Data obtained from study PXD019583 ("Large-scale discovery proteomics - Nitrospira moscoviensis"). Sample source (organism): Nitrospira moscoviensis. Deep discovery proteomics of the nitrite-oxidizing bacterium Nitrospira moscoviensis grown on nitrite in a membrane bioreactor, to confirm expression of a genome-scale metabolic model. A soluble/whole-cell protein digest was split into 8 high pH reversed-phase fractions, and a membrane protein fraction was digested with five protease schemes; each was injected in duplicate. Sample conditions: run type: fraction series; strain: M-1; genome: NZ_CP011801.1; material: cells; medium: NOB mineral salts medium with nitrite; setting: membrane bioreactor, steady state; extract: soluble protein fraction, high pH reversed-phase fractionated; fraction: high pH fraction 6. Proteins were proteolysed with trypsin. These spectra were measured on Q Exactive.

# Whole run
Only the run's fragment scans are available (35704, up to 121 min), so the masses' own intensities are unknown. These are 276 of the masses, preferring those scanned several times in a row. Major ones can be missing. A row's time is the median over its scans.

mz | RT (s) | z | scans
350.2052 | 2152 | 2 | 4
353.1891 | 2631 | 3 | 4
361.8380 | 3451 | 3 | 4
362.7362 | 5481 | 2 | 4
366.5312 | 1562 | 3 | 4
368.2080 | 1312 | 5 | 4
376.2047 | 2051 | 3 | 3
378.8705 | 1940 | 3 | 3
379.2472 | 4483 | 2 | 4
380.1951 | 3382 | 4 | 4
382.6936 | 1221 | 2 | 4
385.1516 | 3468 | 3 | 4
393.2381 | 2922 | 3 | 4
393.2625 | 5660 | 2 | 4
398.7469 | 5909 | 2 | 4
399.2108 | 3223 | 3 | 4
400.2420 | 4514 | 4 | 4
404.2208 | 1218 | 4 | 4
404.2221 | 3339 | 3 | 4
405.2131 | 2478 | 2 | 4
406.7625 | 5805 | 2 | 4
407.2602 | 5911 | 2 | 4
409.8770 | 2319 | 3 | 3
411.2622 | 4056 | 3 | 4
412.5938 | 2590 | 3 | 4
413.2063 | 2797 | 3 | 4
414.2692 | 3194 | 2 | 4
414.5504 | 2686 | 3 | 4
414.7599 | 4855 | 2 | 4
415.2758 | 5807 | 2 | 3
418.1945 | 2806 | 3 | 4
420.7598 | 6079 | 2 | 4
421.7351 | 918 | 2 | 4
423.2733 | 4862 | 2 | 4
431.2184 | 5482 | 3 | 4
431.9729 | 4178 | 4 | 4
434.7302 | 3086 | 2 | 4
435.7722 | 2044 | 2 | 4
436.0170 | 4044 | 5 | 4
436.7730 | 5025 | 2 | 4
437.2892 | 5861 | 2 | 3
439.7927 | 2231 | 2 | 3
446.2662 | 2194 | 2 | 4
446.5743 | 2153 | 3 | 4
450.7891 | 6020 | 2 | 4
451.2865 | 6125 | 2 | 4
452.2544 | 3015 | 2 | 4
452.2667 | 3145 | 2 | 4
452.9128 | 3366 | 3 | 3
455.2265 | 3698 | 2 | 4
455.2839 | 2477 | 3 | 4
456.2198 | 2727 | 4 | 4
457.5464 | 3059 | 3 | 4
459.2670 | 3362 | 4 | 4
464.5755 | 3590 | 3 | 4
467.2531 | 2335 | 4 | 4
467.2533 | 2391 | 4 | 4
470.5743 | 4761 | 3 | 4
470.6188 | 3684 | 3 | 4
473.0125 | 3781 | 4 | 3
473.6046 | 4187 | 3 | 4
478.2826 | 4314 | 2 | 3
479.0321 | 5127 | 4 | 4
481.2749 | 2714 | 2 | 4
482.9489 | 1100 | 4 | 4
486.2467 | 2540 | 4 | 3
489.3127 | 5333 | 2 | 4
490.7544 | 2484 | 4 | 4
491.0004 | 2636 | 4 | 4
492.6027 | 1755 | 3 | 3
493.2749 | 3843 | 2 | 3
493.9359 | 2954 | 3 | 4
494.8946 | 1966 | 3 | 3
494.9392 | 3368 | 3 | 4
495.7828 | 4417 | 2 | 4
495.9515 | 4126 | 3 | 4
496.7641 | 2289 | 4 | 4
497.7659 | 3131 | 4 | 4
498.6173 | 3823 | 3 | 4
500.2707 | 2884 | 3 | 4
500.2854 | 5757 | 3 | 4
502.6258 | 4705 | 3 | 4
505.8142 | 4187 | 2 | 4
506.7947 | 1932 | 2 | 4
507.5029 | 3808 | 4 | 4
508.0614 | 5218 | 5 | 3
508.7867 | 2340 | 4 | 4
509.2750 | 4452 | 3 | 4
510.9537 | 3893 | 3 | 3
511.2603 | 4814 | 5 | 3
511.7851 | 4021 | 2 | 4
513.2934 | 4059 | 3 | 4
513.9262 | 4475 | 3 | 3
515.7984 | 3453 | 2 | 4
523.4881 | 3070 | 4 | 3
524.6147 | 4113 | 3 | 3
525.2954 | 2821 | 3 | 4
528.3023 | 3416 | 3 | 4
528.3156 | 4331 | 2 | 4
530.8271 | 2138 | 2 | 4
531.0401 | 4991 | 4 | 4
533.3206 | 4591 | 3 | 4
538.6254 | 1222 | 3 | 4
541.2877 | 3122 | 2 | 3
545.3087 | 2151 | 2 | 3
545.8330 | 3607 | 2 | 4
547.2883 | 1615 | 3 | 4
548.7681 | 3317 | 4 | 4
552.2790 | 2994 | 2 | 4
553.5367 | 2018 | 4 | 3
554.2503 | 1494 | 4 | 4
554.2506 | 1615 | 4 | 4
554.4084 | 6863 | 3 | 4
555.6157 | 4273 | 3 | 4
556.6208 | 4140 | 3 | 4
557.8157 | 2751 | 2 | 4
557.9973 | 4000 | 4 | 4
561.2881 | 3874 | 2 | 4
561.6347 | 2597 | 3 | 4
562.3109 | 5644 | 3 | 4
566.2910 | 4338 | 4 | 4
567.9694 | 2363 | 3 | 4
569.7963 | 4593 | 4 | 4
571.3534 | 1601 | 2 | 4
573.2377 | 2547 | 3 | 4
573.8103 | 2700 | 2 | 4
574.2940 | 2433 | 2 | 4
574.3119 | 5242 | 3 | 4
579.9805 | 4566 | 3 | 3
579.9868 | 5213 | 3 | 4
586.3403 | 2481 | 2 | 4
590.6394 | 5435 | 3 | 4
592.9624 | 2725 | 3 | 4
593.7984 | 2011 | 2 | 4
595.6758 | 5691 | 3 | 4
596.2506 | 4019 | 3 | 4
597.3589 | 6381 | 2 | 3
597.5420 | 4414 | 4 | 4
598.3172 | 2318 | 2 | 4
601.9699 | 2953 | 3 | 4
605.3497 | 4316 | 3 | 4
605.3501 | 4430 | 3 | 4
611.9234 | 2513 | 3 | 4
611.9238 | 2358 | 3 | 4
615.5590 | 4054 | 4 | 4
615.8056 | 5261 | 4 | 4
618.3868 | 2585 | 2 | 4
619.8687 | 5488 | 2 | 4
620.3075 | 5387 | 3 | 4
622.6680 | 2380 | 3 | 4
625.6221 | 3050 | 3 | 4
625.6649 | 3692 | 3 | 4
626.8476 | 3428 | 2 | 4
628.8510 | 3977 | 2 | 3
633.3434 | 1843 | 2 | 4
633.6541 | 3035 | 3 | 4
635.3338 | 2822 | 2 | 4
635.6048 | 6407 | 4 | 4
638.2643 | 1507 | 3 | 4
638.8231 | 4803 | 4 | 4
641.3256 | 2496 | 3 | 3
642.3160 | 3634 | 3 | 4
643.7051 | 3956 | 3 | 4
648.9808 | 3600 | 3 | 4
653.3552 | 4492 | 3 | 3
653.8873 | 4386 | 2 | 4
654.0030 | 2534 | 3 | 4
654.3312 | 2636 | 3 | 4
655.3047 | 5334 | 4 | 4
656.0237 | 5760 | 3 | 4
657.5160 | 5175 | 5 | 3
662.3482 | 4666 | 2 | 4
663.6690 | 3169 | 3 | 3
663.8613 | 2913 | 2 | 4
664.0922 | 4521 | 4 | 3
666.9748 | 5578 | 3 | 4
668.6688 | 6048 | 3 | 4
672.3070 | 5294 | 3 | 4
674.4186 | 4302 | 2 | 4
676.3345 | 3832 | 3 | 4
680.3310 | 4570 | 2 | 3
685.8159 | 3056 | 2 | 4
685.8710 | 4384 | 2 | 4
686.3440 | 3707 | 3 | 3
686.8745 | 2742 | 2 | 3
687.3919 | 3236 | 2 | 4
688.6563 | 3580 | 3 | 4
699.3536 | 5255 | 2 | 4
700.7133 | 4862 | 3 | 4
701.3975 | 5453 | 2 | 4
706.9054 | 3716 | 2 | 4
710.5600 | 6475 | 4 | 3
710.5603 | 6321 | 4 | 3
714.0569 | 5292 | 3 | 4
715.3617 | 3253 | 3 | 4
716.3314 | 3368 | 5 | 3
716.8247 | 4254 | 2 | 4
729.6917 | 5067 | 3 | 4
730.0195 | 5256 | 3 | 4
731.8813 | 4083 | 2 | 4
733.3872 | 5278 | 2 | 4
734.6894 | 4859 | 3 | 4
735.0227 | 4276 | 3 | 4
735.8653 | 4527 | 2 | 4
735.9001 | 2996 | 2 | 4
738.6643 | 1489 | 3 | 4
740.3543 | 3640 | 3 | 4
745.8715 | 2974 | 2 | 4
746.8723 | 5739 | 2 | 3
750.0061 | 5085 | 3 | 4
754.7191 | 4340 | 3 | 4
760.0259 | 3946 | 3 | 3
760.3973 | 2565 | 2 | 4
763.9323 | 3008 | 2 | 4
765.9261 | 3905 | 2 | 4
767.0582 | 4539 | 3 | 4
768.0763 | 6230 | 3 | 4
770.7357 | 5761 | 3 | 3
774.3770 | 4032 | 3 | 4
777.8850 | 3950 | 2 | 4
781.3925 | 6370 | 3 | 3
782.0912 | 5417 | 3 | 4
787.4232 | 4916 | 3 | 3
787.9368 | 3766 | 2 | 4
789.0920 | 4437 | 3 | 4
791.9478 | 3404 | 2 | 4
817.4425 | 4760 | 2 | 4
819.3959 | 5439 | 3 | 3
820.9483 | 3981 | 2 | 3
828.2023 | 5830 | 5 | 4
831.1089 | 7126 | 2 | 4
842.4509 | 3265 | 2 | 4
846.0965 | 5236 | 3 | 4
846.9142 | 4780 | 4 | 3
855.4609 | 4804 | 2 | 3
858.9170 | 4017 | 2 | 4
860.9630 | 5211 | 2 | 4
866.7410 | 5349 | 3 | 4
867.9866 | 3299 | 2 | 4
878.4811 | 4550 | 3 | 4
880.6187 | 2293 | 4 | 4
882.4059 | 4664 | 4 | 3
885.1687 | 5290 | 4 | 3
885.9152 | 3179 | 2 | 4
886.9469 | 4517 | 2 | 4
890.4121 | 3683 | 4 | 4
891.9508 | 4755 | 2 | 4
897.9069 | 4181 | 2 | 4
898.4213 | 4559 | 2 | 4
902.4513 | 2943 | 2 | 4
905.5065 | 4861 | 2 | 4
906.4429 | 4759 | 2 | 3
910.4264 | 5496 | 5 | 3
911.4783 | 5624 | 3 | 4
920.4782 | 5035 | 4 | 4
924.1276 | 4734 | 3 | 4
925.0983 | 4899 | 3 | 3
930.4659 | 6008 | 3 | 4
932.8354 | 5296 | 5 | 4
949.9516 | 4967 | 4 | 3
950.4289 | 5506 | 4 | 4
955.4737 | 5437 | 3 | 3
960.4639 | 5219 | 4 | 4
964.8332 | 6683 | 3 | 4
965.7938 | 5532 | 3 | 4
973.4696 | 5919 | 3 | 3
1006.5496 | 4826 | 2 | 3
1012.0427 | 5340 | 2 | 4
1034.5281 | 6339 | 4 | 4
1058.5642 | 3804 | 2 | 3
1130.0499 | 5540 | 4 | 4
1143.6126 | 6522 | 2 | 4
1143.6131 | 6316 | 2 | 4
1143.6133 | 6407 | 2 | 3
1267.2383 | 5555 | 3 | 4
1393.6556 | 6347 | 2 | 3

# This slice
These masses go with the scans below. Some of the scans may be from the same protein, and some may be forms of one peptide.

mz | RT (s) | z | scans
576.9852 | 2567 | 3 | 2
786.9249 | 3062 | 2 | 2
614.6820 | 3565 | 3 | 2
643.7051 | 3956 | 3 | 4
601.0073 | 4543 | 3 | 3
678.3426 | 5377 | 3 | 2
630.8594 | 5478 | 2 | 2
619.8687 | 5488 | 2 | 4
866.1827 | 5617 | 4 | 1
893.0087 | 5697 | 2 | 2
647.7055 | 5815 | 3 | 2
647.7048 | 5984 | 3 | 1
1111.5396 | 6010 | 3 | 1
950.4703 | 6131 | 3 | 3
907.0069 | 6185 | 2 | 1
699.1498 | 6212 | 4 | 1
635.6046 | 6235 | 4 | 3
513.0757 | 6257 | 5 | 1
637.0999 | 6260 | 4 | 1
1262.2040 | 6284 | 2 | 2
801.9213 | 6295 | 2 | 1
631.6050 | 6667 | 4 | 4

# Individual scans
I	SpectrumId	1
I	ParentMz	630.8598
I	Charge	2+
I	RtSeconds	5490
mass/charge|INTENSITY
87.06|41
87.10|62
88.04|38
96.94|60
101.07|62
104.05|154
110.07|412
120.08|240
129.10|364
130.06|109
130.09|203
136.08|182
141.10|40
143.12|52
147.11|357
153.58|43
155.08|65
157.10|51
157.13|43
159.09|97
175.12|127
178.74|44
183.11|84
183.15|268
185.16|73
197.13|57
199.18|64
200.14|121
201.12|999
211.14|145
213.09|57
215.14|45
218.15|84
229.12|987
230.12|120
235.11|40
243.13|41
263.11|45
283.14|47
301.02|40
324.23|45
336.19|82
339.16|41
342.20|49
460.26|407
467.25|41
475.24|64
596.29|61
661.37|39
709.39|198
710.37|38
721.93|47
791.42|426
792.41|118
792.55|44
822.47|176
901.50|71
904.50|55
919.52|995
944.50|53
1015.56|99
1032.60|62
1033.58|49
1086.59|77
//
Matches:
- DLLPILEQVAK with a sodium ion in place of a proton (+21.982 Da) (unlocalised) | 90%
Ion assignments: {"88.04": "a1+", "101.07": "Imm-Q", "129.10": "y1-H2O+", "130.09": "y1-NH3+", "147.11": "y1+", "183.15": "int(LP-CO)", "200.14": "y2-H2O+", "201.12": "a2+", "211.14": "int(LP)", "218.15": "y2+", "229.12": "b2+", "324.23": "int(LLP)", "342.20": "b3+", "460.26": "y8++", "596.29": "y5+", "709.39": "y6+", "822.47": "y7+", "901.50": "y8-H2O+", "919.52": "y8+", "944.50": "b8+", "1032.60": "y9+"}

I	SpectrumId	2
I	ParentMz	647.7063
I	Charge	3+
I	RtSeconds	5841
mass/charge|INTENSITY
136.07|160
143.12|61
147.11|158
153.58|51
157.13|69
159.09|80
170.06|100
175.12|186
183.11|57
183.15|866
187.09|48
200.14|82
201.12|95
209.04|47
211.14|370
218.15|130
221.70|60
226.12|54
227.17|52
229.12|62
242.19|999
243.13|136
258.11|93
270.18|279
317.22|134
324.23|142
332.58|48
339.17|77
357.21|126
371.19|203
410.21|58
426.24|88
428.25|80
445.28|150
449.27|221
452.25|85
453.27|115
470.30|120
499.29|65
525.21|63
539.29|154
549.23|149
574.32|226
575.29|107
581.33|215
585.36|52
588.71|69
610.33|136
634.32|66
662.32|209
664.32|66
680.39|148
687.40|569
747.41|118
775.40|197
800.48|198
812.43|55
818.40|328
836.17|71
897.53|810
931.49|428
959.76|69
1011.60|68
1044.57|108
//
Matches:
- K[Formyl]ISSMKDLLPILEQVAK | 80%
- [Formyl]-KISSMKDLLPILEQVAK | 5%
The site of the modification is ambiguous.
Ion assignments (best match): {"147.11": "y1+", "183.15": "int(LP-CO)", "200.14": "y2-H2O+", "201.12": "y2-NH3+", "211.14": "int(LP)", "218.15": "y2+", "227.17": "int(LL)", "229.12": "int(DL)", "242.19": "a2+", "243.13": "int(LE)", "258.11": "int(EQ)", "270.18": "b2+", "317.22": "y3+", "324.23": "int(LLP)", "357.21": "b3+", "371.19": "int(LEQ)", "426.24": "b4-H2O+", "428.25": "y4-NH3+", "445.28": "y4+", "449.27": "y8++", "453.27": "int(PILE)", "470.30": "int(KDLL)", "574.32": "y5+", "575.29": "b5+", "581.33": "int(PILEQ)", "680.39": "int(PILEQV)", "687.40": "y6+", "800.48": "y7+", "818.40": "b7+", "897.53": "y8+", "931.49": "b8+", "1044.57": "b9+"}

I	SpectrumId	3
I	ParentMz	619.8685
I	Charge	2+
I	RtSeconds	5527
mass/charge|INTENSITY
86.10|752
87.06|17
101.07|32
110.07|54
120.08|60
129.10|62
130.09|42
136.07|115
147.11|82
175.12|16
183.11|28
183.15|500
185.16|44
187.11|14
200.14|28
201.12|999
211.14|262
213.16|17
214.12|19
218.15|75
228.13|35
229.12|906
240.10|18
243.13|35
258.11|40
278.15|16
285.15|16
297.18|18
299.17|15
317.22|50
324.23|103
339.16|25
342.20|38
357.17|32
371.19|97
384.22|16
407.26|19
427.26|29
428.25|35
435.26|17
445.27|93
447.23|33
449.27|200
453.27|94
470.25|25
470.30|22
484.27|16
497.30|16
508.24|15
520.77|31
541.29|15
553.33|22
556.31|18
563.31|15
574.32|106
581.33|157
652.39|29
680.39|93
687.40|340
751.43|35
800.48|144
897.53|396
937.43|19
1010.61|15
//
Relative to scan 1, this peptide measures about 21.98 Da lighter. Recurring here: scan 1's b2+, b3+, y1+ and y2+. Shifted by that mass, divided by the ion's charge: scan 1's y5+ to 574.32, y6+ to 687.40, y7+ to 800.48, y8+ to 897.53, y8++ to 449.27.
Matches:
- DLLPILEQVAK | 99%
Ion assignments: {"86.10": "Imm-L/I", "101.07": "Imm-Q", "129.10": "y1-H2O+", "130.09": "y1-NH3+", "147.11": "y1+", "183.15": "int(LP-CO)", "200.14": "y2-H2O+", "201.12": "a2+", "211.14": "int(LP)", "218.15": "y2+", "228.13": "int(QV)", "229.12": "b2+", "240.10": "int(EQ-H2O)", "243.13": "int(LE)", "258.11": "int(EQ)", "299.17": "int(QVA)", "317.22": "y3+", "324.23": "int(LLP)", "339.16": "int(EQV-H2O)", "342.20": "b3+", "357.17": "int(EQV)", "371.19": "int(LEQ)", "427.26": "y4-H2O+", "445.27": "y4+", "449.27": "y8++", "453.27": "int(PILE)", "484.27": "int(ILEQ)", "497.30": "y9-NH3++", "556.31": "y5-H2O+", "574.32": "y5+", "581.33": "int(PILEQ)", "680.39": "int(PILEQV)", "687.40": "y6+", "800.48": "y7+", "897.53": "y8+"}

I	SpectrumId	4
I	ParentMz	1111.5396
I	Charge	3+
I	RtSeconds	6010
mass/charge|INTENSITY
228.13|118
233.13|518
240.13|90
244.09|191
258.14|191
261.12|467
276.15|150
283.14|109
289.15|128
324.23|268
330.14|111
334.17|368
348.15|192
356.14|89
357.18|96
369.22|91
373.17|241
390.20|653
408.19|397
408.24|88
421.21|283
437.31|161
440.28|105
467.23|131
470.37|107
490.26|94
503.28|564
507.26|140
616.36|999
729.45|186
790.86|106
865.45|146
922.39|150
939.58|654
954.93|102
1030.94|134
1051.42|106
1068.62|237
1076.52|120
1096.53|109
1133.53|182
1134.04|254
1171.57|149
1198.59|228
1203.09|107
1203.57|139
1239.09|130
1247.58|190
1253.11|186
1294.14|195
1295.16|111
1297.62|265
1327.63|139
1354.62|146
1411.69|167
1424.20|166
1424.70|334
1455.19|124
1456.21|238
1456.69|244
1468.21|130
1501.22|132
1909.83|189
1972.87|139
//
Matches:
- GYISPYFVTNAERM[Oxidation]EC[Carbamidomethyl]SLEEPLILINEK as its M+1 isotope | 65%
- GYISPYFVTN[Deamidated]AERM[Oxidation]EC[Carbamidomethyl]SLEEPLILINEK | 25%
Deamidation and a 13C precursor both add about 1 Da.
Ion assignments (best match): {"258.14": "y2-H2O+", "276.15": "y2+", "324.23": "int(PLI)", "330.14": "int(SPY-H2O)", "334.17": "b3+", "348.15": "int(SPY)", "356.14": "int(EEP)", "357.18": "int(INE)", "373.17": "y3-NH3+", "390.20": "y3+", "408.19": "int(PYF)", "421.21": "b4+", "437.31": "int(PLIL)", "503.28": "y4+", "507.26": "int(PYFV)", "616.36": "y5+", "729.45": "y6+", "939.58": "y8+", "1068.62": "y9+", "1203.09": "y20++", "1456.21": "y24++"}

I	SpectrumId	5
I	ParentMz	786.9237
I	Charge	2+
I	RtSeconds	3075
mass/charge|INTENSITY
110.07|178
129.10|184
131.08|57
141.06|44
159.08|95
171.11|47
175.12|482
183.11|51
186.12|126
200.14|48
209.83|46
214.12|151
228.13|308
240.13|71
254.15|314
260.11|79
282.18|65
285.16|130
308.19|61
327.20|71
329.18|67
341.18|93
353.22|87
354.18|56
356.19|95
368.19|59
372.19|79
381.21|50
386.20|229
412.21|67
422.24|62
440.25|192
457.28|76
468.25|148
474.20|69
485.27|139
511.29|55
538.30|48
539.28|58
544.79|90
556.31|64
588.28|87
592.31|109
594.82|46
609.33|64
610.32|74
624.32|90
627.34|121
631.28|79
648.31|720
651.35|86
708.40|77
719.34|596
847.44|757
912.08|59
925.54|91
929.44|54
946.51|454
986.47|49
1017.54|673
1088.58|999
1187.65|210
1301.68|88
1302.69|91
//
Matches:
- GTLNVAAVKAPGFGDR | 99%
Ion assignments: {"131.08": "a2+", "141.06": "b2-H2O+", "159.08": "b2+", "171.11": "int(VA)", "175.12": "y1+", "186.12": "int(NV-CO)", "200.14": "int(KA)", "214.12": "int(NV)", "228.13": "int(LN)", "254.15": "b3-H2O+", "285.16": "int(NVA)", "327.20": "int(LNV)", "329.18": "int(TLN)", "356.19": "int(NVAA)", "368.19": "b4-H2O+", "386.20": "b4+", "468.25": "b5-NH3+", "474.20": "int(PGFGD)", "485.27": "b5+", "538.30": "b6-H2O+", "539.28": "b6-NH3+", "544.79": "y11++", "556.31": "b6+", "609.33": "b7-H2O+", "610.32": "b7-NH3+", "627.34": "b7+", "631.28": "y6-NH3+", "648.31": "y6+", "651.35": "y13++", "708.40": "b8-H2O+", "719.34": "y7+", "847.44": "y8+", "925.54": "b10+", "946.51": "y9+", "1017.54": "y10+", "1088.58": "y11+", "1187.65": "y12+"}

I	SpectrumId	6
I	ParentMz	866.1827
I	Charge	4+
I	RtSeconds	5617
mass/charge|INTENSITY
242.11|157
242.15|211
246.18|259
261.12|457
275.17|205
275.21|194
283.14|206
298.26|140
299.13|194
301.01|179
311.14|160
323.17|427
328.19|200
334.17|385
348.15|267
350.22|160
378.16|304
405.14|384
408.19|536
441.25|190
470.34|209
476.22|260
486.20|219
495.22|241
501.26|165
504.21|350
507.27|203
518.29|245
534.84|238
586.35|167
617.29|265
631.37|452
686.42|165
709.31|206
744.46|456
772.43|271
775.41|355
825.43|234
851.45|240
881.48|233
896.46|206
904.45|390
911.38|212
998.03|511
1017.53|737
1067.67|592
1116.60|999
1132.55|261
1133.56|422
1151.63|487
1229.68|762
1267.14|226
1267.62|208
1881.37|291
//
Matches:
- GYISPYFVTNAERM[Oxidation]EC[Carbamidomethyl]SLEEPLILINEKK as its M+2 isotope | 80%
- GYISPYFVTN[Deamidated]AERM[Oxidation]EC[Carbamidomethyl]SLEEPLILINEKK as its M+1 isotope | 10%
Deamidation and a 13C precursor both add about 1 Da.
Ion assignments (best match): {"275.21": "y2+", "334.17": "b3+", "501.26": "y4-NH3+", "518.29": "y4+", "631.37": "y5+", "744.46": "y6+", "1067.67": "y9+", "1267.14": "y21++"}

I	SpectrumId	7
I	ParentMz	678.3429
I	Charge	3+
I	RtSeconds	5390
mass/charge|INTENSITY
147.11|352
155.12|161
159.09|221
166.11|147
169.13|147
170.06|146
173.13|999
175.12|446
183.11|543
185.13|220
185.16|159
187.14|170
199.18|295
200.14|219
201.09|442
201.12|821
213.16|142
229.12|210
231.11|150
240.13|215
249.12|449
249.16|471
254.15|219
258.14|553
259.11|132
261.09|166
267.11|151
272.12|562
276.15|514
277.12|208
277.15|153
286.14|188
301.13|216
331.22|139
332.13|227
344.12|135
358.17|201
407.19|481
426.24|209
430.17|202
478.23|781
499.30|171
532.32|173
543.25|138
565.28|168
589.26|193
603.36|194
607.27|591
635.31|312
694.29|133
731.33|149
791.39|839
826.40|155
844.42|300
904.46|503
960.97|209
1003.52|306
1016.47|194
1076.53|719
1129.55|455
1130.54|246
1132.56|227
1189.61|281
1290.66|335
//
Matches:
- ISANNDKTIGDLIAEAMEK | 99%
Ion assignments: {"147.11": "y1+", "173.13": "a2+", "183.11": "b2-H2O+", "185.13": "int(IA)", "201.09": "int(AE)", "201.12": "b2+", "229.12": "int(DL)", "254.15": "b3-H2O+", "258.14": "y2-H2O+", "261.09": "int(ME)", "272.12": "int(AEA)", "276.15": "y2+", "286.14": "int(IGD)", "332.13": "int(EAM)", "344.12": "int(NND)", "407.19": "y3+", "478.23": "y4+", "565.28": "b11++", "589.26": "y5-H2O+", "607.27": "y5+", "791.39": "y7+", "826.40": "b8-H2O+", "844.42": "b8+", "1076.53": "y10+", "1129.55": "b11+", "1189.61": "y11+", "1290.66": "y12+"}

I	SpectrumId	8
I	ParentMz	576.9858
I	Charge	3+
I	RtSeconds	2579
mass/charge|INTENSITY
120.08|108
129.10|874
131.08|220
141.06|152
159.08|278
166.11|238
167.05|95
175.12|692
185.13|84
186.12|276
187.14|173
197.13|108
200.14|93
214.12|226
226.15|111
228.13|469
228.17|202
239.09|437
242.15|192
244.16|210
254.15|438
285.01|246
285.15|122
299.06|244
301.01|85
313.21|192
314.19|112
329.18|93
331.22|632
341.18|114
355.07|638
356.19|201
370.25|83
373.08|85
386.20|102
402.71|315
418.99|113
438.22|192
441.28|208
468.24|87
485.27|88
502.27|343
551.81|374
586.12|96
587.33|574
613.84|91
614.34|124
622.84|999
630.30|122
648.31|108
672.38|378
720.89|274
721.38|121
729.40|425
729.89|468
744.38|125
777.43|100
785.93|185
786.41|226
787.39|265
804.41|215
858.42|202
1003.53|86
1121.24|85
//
Relative to scan 5, the neutral mass is about 156.10 Da heavier. Shared peaks include scan 5's b2+, b4+, b5+ and y1+. Moved by the same mass, divided by the ion's charge: scan 5's y6+ to 804.41 (y7+ here), y11++ to 622.84 (y12++ here), y13++ to 729.40 (y14++ here).
Matches:
- GTLNVAAVKAPGFGDRR | 99%
Ion assignments: {"120.08": "Imm-F", "131.08": "a2+", "141.06": "b2-H2O+", "159.08": "b2+", "166.11": "y2++", "175.12": "y1+", "186.12": "int(NV-CO)", "200.14": "int(KA)", "214.12": "int(NV)", "228.13": "int(LN)", "228.17": "int(VK)", "242.15": "int(VAA)", "244.16": "a3+", "254.15": "b3-H2O+", "285.15": "int(NVA)", "313.21": "y2-H2O+", "314.19": "y2-NH3+", "331.22": "y2+", "356.19": "int(NVAA)", "370.25": "int(AAVK)", "386.20": "b4+", "402.71": "y7++", "438.22": "y8++", "468.24": "b5-NH3+", "485.27": "b5+", "502.27": "y9++", "551.81": "y10++", "587.33": "y11++", "613.84": "b13++", "614.34": "y12-NH3++", "622.84": "y12++", "630.30": "int(PGFGDR)", "672.38": "y13++", "720.89": "y14-NH3++", "729.40": "y14++", "777.43": "y15-NH3++", "785.93": "y15++", "787.39": "y7-NH3+", "804.41": "y7+", "858.42": "y8-NH3+"}

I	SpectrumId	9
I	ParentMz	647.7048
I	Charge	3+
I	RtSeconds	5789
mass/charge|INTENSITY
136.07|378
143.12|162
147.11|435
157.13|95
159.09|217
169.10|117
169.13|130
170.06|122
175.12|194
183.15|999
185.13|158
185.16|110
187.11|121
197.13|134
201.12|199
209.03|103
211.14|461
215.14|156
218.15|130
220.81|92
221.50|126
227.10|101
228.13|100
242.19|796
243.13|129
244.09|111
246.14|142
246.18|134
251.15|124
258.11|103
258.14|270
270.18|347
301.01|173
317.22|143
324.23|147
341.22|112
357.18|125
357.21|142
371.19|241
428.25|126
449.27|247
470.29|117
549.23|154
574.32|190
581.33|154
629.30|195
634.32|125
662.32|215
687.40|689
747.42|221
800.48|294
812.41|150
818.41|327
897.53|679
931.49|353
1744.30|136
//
Compared with scan 3, the neutral mass is about 702.37 Da heavier. The peaks in common include scan 3's y1+, y2+, y3+, y5+, y6+, y7+, y8+ and y8++. Moved by the same mass: that scan's b2+ to 931.49 (b8+ here).
Matches:
- K[Formyl]ISSMKDLLPILEQVAK | 65%
- KISSMK[Formyl]DLLPILEQVAK | 15%
- [Formyl]-KISSMKDLLPILEQVAK | 5%
The site of the modification is ambiguous.
Ion assignments (best match): {"147.11": "y1+", "183.15": "int(LP-CO)", "201.12": "y2-NH3+", "211.14": "int(LP)", "215.14": "int(LE-CO)", "218.15": "y2+", "228.13": "int(QV)", "242.19": "a2+", "243.13": "int(LE)", "258.11": "int(EQ)", "270.18": "b2+", "317.22": "y3+", "324.23": "int(LLP)", "357.18": "int(EQV)", "357.21": "b3+", "371.19": "int(LEQ)", "428.25": "y4-NH3+", "449.27": "y8++", "470.29": "int(KDLL)", "574.32": "y5+", "581.33": "int(PILEQ)", "687.40": "y6+", "800.48": "y7+", "818.41": "b7+", "897.53": "y8+", "931.49": "b8+"}

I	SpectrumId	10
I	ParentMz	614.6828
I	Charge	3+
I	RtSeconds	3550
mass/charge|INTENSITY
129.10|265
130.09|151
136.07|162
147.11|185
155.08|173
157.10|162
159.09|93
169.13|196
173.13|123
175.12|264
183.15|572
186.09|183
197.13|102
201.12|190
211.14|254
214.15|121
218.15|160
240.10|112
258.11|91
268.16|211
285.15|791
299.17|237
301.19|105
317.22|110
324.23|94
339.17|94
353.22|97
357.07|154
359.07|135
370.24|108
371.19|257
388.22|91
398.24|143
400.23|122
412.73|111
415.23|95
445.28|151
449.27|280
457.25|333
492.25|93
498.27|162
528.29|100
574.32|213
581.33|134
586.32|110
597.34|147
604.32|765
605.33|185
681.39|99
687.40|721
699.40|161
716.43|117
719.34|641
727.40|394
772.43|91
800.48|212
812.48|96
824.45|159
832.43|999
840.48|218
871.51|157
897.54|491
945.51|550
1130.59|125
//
Matches:
- ISSMK[Carbamidomethyl]DLLPILEQVAK | 45%
- ISSM[Carbamidomethyl]KDLLPILEQVAK | 20%
- ISSMKD[Carbamidomethyl]LLPILEQVAK | 5%
The site of the modification is ambiguous.
Ion assignments (best match): {"129.10": "y1-H2O+", "130.09": "y1-NH3+", "147.11": "y1+", "173.13": "a2+", "183.15": "int(LP-CO)", "201.12": "b2+", "211.14": "int(LP)", "218.15": "y2+", "240.10": "int(EQ-H2O)", "258.11": "int(EQ)", "299.17": "int(QVA)", "317.22": "y3+", "324.23": "int(LLP)", "371.19": "int(LEQ)", "445.28": "y4+", "449.27": "y8++", "574.32": "y5+", "581.33": "int(PILEQ)", "604.32": "b5+", "687.40": "y6+", "719.34": "b6+", "800.48": "y7+", "832.43": "b7+", "897.54": "y8+", "945.51": "b8+"}

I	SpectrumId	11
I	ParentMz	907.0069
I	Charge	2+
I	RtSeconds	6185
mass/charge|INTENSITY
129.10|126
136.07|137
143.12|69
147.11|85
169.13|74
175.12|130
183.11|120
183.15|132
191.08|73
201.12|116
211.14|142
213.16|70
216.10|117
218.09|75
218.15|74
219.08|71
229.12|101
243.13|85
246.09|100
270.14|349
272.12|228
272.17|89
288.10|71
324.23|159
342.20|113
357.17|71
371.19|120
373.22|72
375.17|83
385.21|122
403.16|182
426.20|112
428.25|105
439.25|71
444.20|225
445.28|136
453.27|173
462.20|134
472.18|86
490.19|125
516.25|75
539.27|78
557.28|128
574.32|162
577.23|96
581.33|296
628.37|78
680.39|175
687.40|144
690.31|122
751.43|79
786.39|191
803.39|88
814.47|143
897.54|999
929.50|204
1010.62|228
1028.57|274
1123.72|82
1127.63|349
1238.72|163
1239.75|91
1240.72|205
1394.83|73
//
Relative to scan 3, the neutral mass is about 574.28 Da heavier. Shared peaks include that scan's y1+, y2+, y4+, y5+, y6+ and y8+. Moved by the same mass: that scan's b2+ to 803.39 (b7+ here).
Matches:
- ISSMK[Formyl]DLLPILEQVAK | 90%
Ion assignments: {"129.10": "y1-H2O+", "147.11": "y1+", "183.11": "b2-H2O+", "201.12": "b2+", "218.15": "y2+", "270.14": "b3-H2O+", "324.23": "int(LLP)", "342.20": "int(DLL)", "357.17": "int(EQV)", "371.19": "int(LEQ)", "375.17": "int(SMK[Formyl])", "385.21": "int(K[Formyl]DL)", "403.16": "int(MK[Formyl]D)", "428.25": "y4-NH3+", "439.25": "int(DLLP)", "445.28": "y4+", "453.27": "int(PILE)", "462.20": "int(SSMK[Formyl])", "490.19": "int(SMK[Formyl]D)", "516.25": "int(MK[Formyl]DL)", "557.28": "b5-H2O+", "574.32": "y5+", "581.33": "int(PILEQ)", "680.39": "int(PILEQV)", "687.40": "y6+", "690.31": "b6+", "803.39": "b7+", "897.54": "y8+", "1010.62": "y9+", "1123.72": "y10+", "1238.72": "y11+", "1394.83": "y12+"}

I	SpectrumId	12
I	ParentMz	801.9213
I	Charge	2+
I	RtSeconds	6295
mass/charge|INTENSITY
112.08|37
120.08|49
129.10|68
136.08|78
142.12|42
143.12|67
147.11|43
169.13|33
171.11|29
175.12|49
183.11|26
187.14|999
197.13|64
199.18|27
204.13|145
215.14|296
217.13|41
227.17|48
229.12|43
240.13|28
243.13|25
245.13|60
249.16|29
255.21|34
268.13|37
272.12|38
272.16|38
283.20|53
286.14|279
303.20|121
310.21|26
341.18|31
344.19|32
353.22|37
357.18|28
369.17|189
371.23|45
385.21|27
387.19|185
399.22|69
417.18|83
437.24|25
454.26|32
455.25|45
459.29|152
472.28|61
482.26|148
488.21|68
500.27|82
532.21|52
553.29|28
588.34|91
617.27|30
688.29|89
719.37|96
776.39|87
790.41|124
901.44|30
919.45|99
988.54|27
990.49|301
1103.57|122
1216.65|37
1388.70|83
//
Matches:
- TIGDLIAEAMEK[Formyl]VGK | 90%
Ion assignments: {"129.10": "y1-H2O+", "143.12": "int(IG-CO)", "147.11": "y1+", "171.11": "int(IG)", "187.14": "a2+", "197.13": "b2-H2O+", "199.18": "int(LI-CO)", "204.13": "y2+", "215.14": "b2+", "227.17": "int(LI)", "229.12": "int(DL)", "268.13": "int(EK[Formyl]-H2O)", "272.12": "int(AEA)", "272.16": "b3+", "286.14": "int(EK[Formyl])", "303.20": "y3+", "369.17": "b4-H2O+", "385.21": "int(EK[Formyl]V)", "387.19": "b4+", "399.22": "int(IGDL)", "417.18": "int(MEK[Formyl])", "459.29": "y4+", "472.28": "a5+", "482.26": "b5-H2O+", "500.27": "b5+", "588.34": "y5+", "719.37": "y6+", "790.41": "y7+", "901.44": "y8-H2O+", "919.45": "y8+", "990.49": "y9+", "1103.57": "y10+", "1216.65": "y11+", "1388.70": "y13+"}

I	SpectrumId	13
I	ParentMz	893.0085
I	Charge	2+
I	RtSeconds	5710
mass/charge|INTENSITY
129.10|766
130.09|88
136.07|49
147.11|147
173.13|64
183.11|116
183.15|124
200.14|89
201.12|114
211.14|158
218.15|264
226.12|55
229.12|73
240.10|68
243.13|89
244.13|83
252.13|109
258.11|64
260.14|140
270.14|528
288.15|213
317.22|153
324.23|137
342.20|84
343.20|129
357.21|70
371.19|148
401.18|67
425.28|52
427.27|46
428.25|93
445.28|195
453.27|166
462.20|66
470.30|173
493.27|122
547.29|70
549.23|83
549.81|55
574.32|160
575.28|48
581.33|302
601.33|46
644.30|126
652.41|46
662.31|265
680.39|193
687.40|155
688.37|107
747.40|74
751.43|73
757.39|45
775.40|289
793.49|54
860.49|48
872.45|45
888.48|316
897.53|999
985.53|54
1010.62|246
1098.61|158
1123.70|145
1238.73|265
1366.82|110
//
Compared with scan 11, this peptide measures about 28.00 Da lighter. Recurring here: that scan's y2+, y4+, y5+, y6+, y8+, y9+, y10+ and y11+. Moved by the same mass: scan 11's b6+ to 662.31, b7+ to 775.40, y12+ to 1366.82.
Matches:
- ISSMKDLLPILEQVAK | 99%
Ion assignments: {"129.10": "y1-H2O+", "130.09": "y1-NH3+", "147.11": "y1+", "173.13": "a2+", "183.11": "b2-H2O+", "183.15": "int(LP-CO)", "200.14": "y2-H2O+", "201.12": "b2+", "211.14": "int(LP)", "218.15": "y2+", "229.12": "int(DL)", "240.10": "int(EQ-H2O)", "243.13": "int(LE)", "244.13": "int(KD)", "258.11": "int(EQ)", "260.14": "int(MK)", "270.14": "b3-H2O+", "288.15": "b3+", "317.22": "y3+", "324.23": "int(LLP)", "342.20": "int(DLL)", "357.21": "int(KDL)", "371.19": "int(LEQ)", "401.18": "b4-H2O+", "427.27": "y4-H2O+", "428.25": "y4-NH3+", "445.28": "y4+", "453.27": "int(PILE)", "462.20": "int(SMKD)", "493.27": "b9++", "547.29": "b5+", "549.81": "b10++", "574.32": "y5+", "581.33": "int(PILEQ)", "644.30": "b6-H2O+", "662.31": "b6+", "680.39": "int(PILEQV)", "687.40": "y6+", "747.40": "a7+", "757.39": "b7-H2O+", "775.40": "b7+", "860.49": "a8+", "888.48": "b8+", "897.53": "y8+", "985.53": "b9+", "1010.62": "y9+", "1098.61": "b10+", "1123.70": "y10+", "1238.73": "y11+", "1366.82": "y12+"}

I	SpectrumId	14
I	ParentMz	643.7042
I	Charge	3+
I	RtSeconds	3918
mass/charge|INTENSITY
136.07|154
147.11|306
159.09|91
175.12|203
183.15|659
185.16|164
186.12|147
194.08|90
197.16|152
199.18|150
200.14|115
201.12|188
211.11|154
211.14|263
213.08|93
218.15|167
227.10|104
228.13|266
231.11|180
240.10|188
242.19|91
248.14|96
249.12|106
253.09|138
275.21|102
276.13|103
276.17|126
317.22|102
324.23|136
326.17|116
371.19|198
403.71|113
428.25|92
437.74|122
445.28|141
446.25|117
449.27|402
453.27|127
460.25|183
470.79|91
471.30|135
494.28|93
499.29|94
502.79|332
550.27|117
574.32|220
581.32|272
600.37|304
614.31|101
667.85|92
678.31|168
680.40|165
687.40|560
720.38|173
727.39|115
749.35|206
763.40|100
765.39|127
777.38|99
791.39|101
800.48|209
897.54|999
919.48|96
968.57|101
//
Relative to scan 13, this peptide measures about 144.09 Da heavier. The peaks in common include scan 13's y1+, y2+, y3+, y4+, y5+, y6+ and y8+. Moved by the same mass: scan 13's b7+ to 919.48 (b8+ here).
Matches:
- KISSM[Oxidation]KDLLPILEQVAK | 99%
Ion assignments: {"147.11": "y1+", "200.14": "y2-H2O+", "201.12": "y2-NH3+", "218.15": "y2+", "242.19": "b2+", "317.22": "y3+", "324.23": "int(LLP)", "371.19": "int(LEQ)", "403.71": "b7++", "428.25": "y4-NH3+", "445.28": "y4+", "449.27": "y8++", "453.27": "int(PILE)", "460.25": "b8++", "499.29": "b5-CH4SO+", "574.32": "y5+", "581.32": "int(PILEQ)", "680.40": "int(PILEQV)", "687.40": "y6+", "800.48": "y7+", "897.54": "y8+", "919.48": "b8+", "968.57": "b9-CH4SO+"}

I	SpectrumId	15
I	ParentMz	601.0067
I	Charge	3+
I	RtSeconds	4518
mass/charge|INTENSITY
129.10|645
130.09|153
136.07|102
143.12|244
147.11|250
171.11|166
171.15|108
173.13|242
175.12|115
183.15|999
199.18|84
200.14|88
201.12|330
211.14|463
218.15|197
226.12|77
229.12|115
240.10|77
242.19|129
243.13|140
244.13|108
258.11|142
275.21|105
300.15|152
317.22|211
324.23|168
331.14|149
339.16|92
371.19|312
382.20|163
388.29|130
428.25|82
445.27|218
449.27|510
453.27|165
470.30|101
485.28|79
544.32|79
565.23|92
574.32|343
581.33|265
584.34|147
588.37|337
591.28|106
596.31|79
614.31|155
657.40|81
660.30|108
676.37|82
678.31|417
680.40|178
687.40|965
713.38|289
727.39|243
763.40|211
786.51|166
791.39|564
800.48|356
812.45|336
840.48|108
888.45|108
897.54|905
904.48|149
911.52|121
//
Relative to scan 13, the neutral mass is about 16.00 Da heavier. The peaks in common include that scan's b2+, y1+, y2+, y3+, y4+, y5+, y6+ and y8+. Shifted by that mass: scan 13's b6+ to 678.31, b7+ to 791.39, b8+ to 904.48.
Matches:
- ISSM[Oxidation]KDLLPILEQVAK | 99%
Ion assignments: {"129.10": "y1-H2O+", "130.09": "y1-NH3+", "143.12": "int(VA-CO)", "147.11": "y1+", "171.11": "int(VA)", "173.13": "a2+", "183.15": "int(LP-CO)", "200.14": "y2-H2O+", "201.12": "b2+", "211.14": "int(LP)", "218.15": "y2+", "229.12": "int(DL)", "240.10": "int(EQ-H2O)", "243.13": "int(LE)", "244.13": "int(KD)", "258.11": "int(EQ)", "317.22": "y3+", "324.23": "int(LLP)", "371.19": "b4-CH4SO+", "428.25": "y4-NH3+", "445.27": "y4+", "449.27": "y8++", "453.27": "int(PILE)", "574.32": "y5+", "581.33": "int(PILEQ)", "614.31": "b6-CH4SO+", "660.30": "b6-H2O+", "678.31": "b6+", "680.40": "int(PILEQV)", "687.40": "y6+", "727.39": "b7-CH4SO+", "763.40": "a7+", "791.39": "b7+", "800.48": "y7+", "840.48": "b8-CH4SO+", "897.54": "y8+", "904.48": "b8+"}

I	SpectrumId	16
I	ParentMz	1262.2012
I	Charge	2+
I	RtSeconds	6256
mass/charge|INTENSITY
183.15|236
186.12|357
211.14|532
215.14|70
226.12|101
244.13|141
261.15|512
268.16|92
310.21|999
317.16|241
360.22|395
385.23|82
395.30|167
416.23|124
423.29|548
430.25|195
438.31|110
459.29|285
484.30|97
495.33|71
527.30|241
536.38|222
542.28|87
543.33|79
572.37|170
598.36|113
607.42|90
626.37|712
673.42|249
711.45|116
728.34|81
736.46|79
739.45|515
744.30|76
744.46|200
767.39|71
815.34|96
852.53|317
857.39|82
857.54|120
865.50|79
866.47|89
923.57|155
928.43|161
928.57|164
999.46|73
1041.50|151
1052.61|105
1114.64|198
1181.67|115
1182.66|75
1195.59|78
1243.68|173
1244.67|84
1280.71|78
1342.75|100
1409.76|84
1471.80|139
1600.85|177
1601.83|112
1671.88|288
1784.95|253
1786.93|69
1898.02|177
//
Matches:
- MGKPLVIIAEEVEGEALATLVVNK | 99%
Ion assignments: {"183.15": "int(PL-CO)", "186.12": "int(GK)", "211.14": "int(PL)", "215.14": "int(TL)", "244.13": "y2-NH3+", "261.15": "y2+", "310.21": "int(PLV)", "317.16": "b3+", "360.22": "y3+", "423.29": "int(PLVI)", "438.31": "int(KPLV)", "459.29": "y4+", "527.30": "b5+", "536.38": "int(PLVII)", "572.37": "y5+", "607.42": "int(PLVIIA)", "626.37": "b6+", "673.42": "y6+", "711.45": "a7+", "739.45": "b7+", "744.46": "y7+", "852.53": "b8+", "857.54": "y8+", "923.57": "b9+", "1052.61": "b10+", "1114.64": "y11+", "1181.67": "b11+", "1243.68": "y12+", "1280.71": "b12+", "1342.75": "y13+", "1409.76": "b13+", "1471.80": "y14+", "1600.85": "y15+", "1671.88": "y16+", "1784.95": "y17+", "1898.02": "y18+"}

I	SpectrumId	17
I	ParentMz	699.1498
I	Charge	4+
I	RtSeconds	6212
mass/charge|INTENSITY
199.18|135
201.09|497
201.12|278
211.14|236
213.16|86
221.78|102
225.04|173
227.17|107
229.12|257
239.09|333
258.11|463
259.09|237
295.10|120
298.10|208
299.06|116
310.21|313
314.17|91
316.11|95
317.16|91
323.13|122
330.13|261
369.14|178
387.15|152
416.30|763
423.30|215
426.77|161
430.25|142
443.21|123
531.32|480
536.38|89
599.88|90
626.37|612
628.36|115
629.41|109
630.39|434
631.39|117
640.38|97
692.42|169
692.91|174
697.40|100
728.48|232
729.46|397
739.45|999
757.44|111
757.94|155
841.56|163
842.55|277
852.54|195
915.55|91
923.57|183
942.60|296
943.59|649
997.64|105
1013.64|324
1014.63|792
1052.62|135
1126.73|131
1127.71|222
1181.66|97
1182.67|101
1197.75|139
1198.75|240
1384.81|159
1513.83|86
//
Against scan 16, the neutral mass is about 270.18 Da heavier. Recurring here: scan 16's b3+, b6+, b7+, b8+, b9+, b10+ and b11+. Shifted by that mass: that scan's y3+ to 630.39 (y5+ here), y4+ to 729.46 (y6+ here), y5+ to 842.55 (y7+ here), y6+ to 943.59 (y8+ here), y7+ to 1014.63 (y9+ here).
Matches:
- MGKPLVIIAEEVEGEALATLVVN[Deamidated]KLR | 98%
Ion assignments: {"199.18": "int(II-CO)", "201.09": "int(AE)", "201.12": "int(EV-CO)", "211.14": "int(PL)", "213.16": "int(LV)", "227.17": "int(II)", "229.12": "int(EV)", "258.11": "int(GEA)", "259.09": "int(EE)", "298.10": "int(EGE-H2O)", "310.21": "int(PLV)", "314.17": "int(IAE)", "316.11": "int(EGE)", "317.16": "b3+", "330.13": "int(AEE)", "387.15": "int(EGEA)", "416.30": "y3+", "423.30": "int(PLVI)", "426.77": "b8++", "443.21": "int(IAEE)", "531.32": "y4+", "536.38": "int(PLVII)", "599.88": "y11++", "626.37": "b6+", "630.39": "y5+", "692.91": "y13++", "729.46": "y6+", "739.45": "b7+", "757.44": "y14++", "757.94": "y14++ M+1", "842.55": "y7+", "852.54": "b8+", "923.57": "b9+", "943.59": "y8+", "1014.63": "y9+", "1052.62": "b10+", "1127.71": "y10+", "1181.66": "b11+", "1182.67": "b11+ M+1", "1198.75": "y11+", "1384.81": "y13+", "1513.83": "y14+"}

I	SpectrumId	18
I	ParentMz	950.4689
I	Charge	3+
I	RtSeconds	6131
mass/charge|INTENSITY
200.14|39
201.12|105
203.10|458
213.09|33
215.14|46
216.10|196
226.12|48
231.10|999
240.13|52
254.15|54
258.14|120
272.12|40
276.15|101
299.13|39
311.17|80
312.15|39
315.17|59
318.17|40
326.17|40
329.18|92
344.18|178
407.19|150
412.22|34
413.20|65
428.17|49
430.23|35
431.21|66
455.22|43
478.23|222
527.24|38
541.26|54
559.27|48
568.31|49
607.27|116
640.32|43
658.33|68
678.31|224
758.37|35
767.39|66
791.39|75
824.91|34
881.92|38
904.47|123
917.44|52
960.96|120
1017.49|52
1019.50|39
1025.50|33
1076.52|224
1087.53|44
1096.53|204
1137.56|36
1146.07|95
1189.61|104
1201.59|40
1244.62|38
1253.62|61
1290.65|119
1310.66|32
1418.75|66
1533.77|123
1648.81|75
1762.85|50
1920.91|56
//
Relative to scan 7, the neutral mass is about 816.38 Da heavier. Recurring here: scan 7's y2+, y3+, y4+, y5+, y7+, y10+, y11+ and y12+.
Matches:
- TEISQVGTISANN[Deamidated]DKTIGDLIAEAMEK | 98%
Ion assignments: {"201.12": "int(IS)", "203.10": "a2+", "213.09": "b2-H2O+", "215.14": "int(TI)", "216.10": "int(SQ)", "231.10": "b2+", "258.14": "y2-H2O+", "272.12": "int(AEA)", "276.15": "y2+", "311.17": "int(ISQ-H2O)", "315.17": "int(SQV)", "326.17": "b3-H2O+", "329.18": "int(ISQ)", "344.18": "b3+", "407.19": "y3+", "413.20": "b4-H2O+", "431.21": "b4+", "478.23": "y4+", "541.26": "b5-H2O+", "559.27": "b5+", "607.27": "y5+", "640.32": "b6-H2O+", "658.33": "b6+", "678.31": "y6+", "767.39": "y14++", "791.39": "y7+", "824.91": "y15++", "881.92": "y16++", "904.47": "y8+", "917.44": "y17++", "960.96": "y18++", "1017.49": "y19++", "1019.50": "y9+", "1076.52": "y10+", "1087.53": "y21-H2O++", "1096.53": "y21++", "1137.56": "y22-NH3++", "1146.07": "y22++", "1189.61": "y11+", "1201.59": "b12+", "1244.62": "y24-H2O++", "1253.62": "y24++", "1290.65": "y12+", "1418.75": "y13+", "1533.77": "y14+", "1648.81": "y15+", "1762.85": "y16+", "1920.91": "y18+"}

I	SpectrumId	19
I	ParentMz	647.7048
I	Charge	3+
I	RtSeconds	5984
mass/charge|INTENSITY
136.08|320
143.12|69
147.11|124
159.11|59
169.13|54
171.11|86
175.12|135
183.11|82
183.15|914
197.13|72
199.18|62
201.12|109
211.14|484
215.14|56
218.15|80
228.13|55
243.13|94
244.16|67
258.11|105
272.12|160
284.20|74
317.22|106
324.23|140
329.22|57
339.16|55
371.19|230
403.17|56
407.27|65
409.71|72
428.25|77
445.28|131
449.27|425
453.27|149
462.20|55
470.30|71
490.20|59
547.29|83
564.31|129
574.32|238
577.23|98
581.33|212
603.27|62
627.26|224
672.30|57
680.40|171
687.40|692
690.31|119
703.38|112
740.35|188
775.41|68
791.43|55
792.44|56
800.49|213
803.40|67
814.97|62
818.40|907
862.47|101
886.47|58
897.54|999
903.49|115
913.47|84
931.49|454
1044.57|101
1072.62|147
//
Relative to scan 11, this peptide measures about 128.09 Da heavier. Recurring here: scan 11's y1+, y2+, y4+, y5+, y6+ and y8+. Moved by the same mass: scan 11's b2+ to 329.22 (b3+ here), b6+ to 818.40 (b7+ here), b7+ to 931.49 (b8+ here).
Matches:
- KISSMK[Formyl]DLLPILEQVAK | 90%
Ion assignments: {"143.12": "int(VA-CO)", "147.11": "y1+", "159.11": "y3++", "171.11": "int(VA)", "183.15": "int(LP-CO)", "201.12": "y2-NH3+", "211.14": "int(LP)", "215.14": "int(LE-CO)", "218.15": "y2+", "228.13": "int(QV)", "243.13": "int(LE)", "258.11": "int(EQ)", "272.12": "int(K[Formyl]D)", "317.22": "y3+", "324.23": "int(LLP)", "329.22": "b3+", "371.19": "int(LEQ)", "409.71": "b7++", "428.25": "y4-NH3+", "445.28": "y4+", "449.27": "y8++", "453.27": "int(PILE)", "462.20": "int(SSMK[Formyl])", "490.20": "int(SMK[Formyl]D)", "547.29": "b5+", "574.32": "y5+", "581.33": "int(PILEQ)", "680.40": "int(PILEQV)", "687.40": "y6+", "703.38": "b6+", "800.49": "y7+", "818.40": "b7+", "897.54": "y8+", "903.49": "a8+", "913.47": "b8-H2O+", "931.49": "b8+", "1044.57": "b9+"}

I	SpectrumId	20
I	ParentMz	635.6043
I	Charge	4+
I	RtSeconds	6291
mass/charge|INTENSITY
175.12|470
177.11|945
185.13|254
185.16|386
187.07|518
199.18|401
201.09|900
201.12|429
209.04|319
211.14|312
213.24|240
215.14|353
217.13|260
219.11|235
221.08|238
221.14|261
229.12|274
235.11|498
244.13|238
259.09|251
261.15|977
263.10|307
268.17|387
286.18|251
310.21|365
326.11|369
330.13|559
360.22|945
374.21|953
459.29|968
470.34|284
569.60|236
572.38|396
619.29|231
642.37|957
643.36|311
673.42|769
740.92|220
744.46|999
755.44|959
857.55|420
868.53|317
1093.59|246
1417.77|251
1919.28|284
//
Compared with scan 16, this peptide measures about 16.00 Da heavier. Recurring here: that scan's y2+, y3+, y4+, y5+, y6+, y7+ and y8+. Shifted by that mass: that scan's b6+ to 642.37, b7+ to 755.44, b8+ to 868.53.
Matches:
- M[Oxidation]GKPLVIIAEEVEGEALATLVVNK | 90%
Ion assignments: {"244.13": "y2-NH3+", "261.15": "y2+", "268.17": "int(LAT-H2O)", "286.18": "int(LAT)", "310.21": "int(PLV)", "330.13": "int(AEE)", "360.22": "y3+", "459.29": "y4+", "572.38": "y5+", "642.37": "b6+", "673.42": "y6+", "744.46": "y7+", "755.44": "b7+", "857.55": "y8+", "868.53": "b8+"}

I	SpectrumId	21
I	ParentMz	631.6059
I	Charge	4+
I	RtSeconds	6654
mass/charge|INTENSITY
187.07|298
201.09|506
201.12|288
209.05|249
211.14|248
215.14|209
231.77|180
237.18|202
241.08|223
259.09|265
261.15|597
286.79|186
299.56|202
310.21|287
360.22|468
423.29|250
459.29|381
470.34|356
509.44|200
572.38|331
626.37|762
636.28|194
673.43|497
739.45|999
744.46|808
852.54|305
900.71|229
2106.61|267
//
The same neutral mass as scan 16, in a different charge state, but 7 min later. Recurring here: scan 16's b7+, b8+, y2+, y3+, y4+, y5+, y6+ and y7+.
Matches:
- MGKPLVIIAEEVEGEALATLVVNK | 90%
Ion assignments: {"187.07": "int(EG)", "201.09": "int(AE)", "211.14": "int(PL)", "215.14": "int(TL)", "241.08": "int(EE-H2O)", "259.09": "int(EE)", "261.15": "y2+", "310.21": "int(PLV)", "360.22": "y3+", "423.29": "int(PLVI)", "459.29": "y4+", "572.38": "y5+", "626.37": "b6+", "673.43": "y6+", "739.45": "b7+", "744.46": "y7+", "852.54": "b8+"}

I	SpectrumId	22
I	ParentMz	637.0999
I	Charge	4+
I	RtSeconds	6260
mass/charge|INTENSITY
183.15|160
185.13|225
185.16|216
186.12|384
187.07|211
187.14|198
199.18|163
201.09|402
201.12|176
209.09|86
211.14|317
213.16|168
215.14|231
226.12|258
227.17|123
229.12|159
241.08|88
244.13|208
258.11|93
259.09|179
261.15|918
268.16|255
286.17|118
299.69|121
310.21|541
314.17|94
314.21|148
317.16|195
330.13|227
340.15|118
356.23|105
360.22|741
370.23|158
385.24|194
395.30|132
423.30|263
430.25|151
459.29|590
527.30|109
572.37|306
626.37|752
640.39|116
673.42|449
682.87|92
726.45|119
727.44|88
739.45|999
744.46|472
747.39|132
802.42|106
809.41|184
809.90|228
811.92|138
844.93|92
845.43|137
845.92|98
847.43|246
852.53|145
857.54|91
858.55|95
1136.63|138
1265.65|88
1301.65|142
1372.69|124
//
Relative to scan 21, the neutral mass is about 21.98 Da heavier. The peaks in common include that scan's b7+, b8+, y2+, y3+, y4+, y5+, y6+ and y7+.
Matches:
- MGKPLVIIAEEVEGEALATLVVNK and a sodium ion in place of a proton (+21.982 Da), position not fixed by the fragments | 90%
Ion assignments: {"183.15": "int(PL-CO)", "185.13": "int(IA)", "185.16": "int(LV-CO)", "186.12": "int(GK)", "187.07": "int(EG)", "187.14": "int(TL-CO)", "199.18": "int(II-CO)", "201.09": "int(AE)", "201.12": "int(EV-CO)", "211.14": "int(PL)", "213.16": "int(LV)", "215.14": "int(TL)", "227.17": "int(II)", "229.12": "int(EV)", "241.08": "int(EE-H2O)", "244.13": "y2-NH3+", "259.09": "int(EE)", "261.15": "y2+", "268.16": "int(LAT-H2O)", "286.17": "int(LAT)", "310.21": "int(PLV)", "314.17": "int(IAE)", "314.21": "int(TLV)", "317.16": "b3+", "330.13": "int(AEE)", "360.22": "y3+", "370.23": "b7++", "385.24": "int(ATLV)", "423.30": "int(PLVI)", "459.29": "y4+", "572.37": "y5+", "626.37": "b6+", "673.42": "y6+", "682.87": "y13++", "726.45": "y7-H2O+", "739.45": "b7+", "744.46": "y7+", "747.39": "y14++", "809.41": "b15++", "809.90": "b15++ M+1", "811.92": "y15++", "844.93": "b16++", "845.43": "b16++ M+1", "847.43": "y16++", "852.53": "b8+", "857.54": "y8+", "858.55": "y8+ M+1", "1136.63": "y11+"}

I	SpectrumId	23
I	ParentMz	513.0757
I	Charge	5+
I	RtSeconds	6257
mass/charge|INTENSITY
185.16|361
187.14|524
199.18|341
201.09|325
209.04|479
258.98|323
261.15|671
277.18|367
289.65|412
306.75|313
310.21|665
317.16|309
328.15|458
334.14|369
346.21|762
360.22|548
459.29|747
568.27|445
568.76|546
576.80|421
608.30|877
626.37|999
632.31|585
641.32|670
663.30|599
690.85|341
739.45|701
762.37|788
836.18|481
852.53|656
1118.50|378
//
Matches:
- MGKPLVIIAEEVEGEALATLVVNK and a calcium ion in place of two protons (+37.947 Da), position not fixed by the fragments | 40%
Ion assignments: {"201.09": "int(AE)", "261.15": "y2+", "310.21": "int(PLV)", "317.16": "b3+", "360.22": "y3+", "459.29": "y4+", "576.80": "y11++", "626.37": "b6+", "632.31": "y12-H2O++", "641.32": "y12++", "690.85": "y13++", "739.45": "b7+", "852.53": "b8+"}

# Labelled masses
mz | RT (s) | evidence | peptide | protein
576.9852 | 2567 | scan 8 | GTLNVAAVKAPGFGDRR | groEL
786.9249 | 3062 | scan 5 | GTLNVAAVKAPGFGDR | groEL
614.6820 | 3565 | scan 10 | ISSMK[Carbamidomethyl]DLLPILEQVAK (only a guess) | groEL, if the peptide is right
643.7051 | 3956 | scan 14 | KISSM[Oxidation]KDLLPILEQVAK | groEL
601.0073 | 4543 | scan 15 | ISSM[Oxidation]KDLLPILEQVAK | groEL
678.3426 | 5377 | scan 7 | ISANNDKTIGDLIAEAMEK | groEL
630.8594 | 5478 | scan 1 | DLLPILEQVAK plus a sodium ion in place of a proton (+21.982 Da), site not determined | groEL
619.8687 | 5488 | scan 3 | DLLPILEQVAK | groEL
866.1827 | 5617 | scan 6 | GYISPYFVTNAERM[Oxidation]EC[Carbamidomethyl]SLEEPLILINEKK as its M+2 isotope (uncertain) | groEL
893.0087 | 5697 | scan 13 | ISSMKDLLPILEQVAK | groEL
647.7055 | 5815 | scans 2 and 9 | K[Formyl]ISSMKDLLPILEQVAK (site uncertain) | groEL
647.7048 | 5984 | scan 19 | KISSMK[Formyl]DLLPILEQVAK | groEL
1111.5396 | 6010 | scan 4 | GYISPYFVTNAERM[Oxidation]EC[Carbamidomethyl]SLEEPLILINEK as its M+1 isotope (uncertain) | groEL
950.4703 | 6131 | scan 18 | TEISQVGTISANN[Deamidated]DKTIGDLIAEAMEK | groEL
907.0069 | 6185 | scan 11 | ISSMK[Formyl]DLLPILEQVAK | groEL
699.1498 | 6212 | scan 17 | MGKPLVIIAEEVEGEALATLVVN[Deamidated]KLR | groEL
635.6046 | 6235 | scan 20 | M[Oxidation]GKPLVIIAEEVEGEALATLVVNK | groEL
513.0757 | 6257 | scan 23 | MGKPLVIIAEEVEGEALATLVVNK, carrying a calcium ion in place of two protons (+37.947 Da) at an undetermined site (only a guess) | groEL, if the peptide is right
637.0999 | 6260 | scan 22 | MGKPLVIIAEEVEGEALATLVVNK plus a sodium ion in place of a proton (+21.982 Da), site not determined | groEL
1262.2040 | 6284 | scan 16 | MGKPLVIIAEEVEGEALATLVVNK | groEL
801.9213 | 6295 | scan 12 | TIGDLIAEAMEK[Formyl]VGK | groEL
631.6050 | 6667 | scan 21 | MGKPLVIIAEEVEGEALATLVVNK | groEL

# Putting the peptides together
- Scans 1, 2, 3, 4, 5, 6, 7, 8, 9, 11, 12, 13, 14, 15, 16, 17, 18, 19, 20, 21 and 22: 12 peptides of Chaperonin GroEL (groEL, A0A0K2G9S5). These scans cover residues 141-170 and 197-284 of its 545 residues. Scans 10 and 23 may belong here too.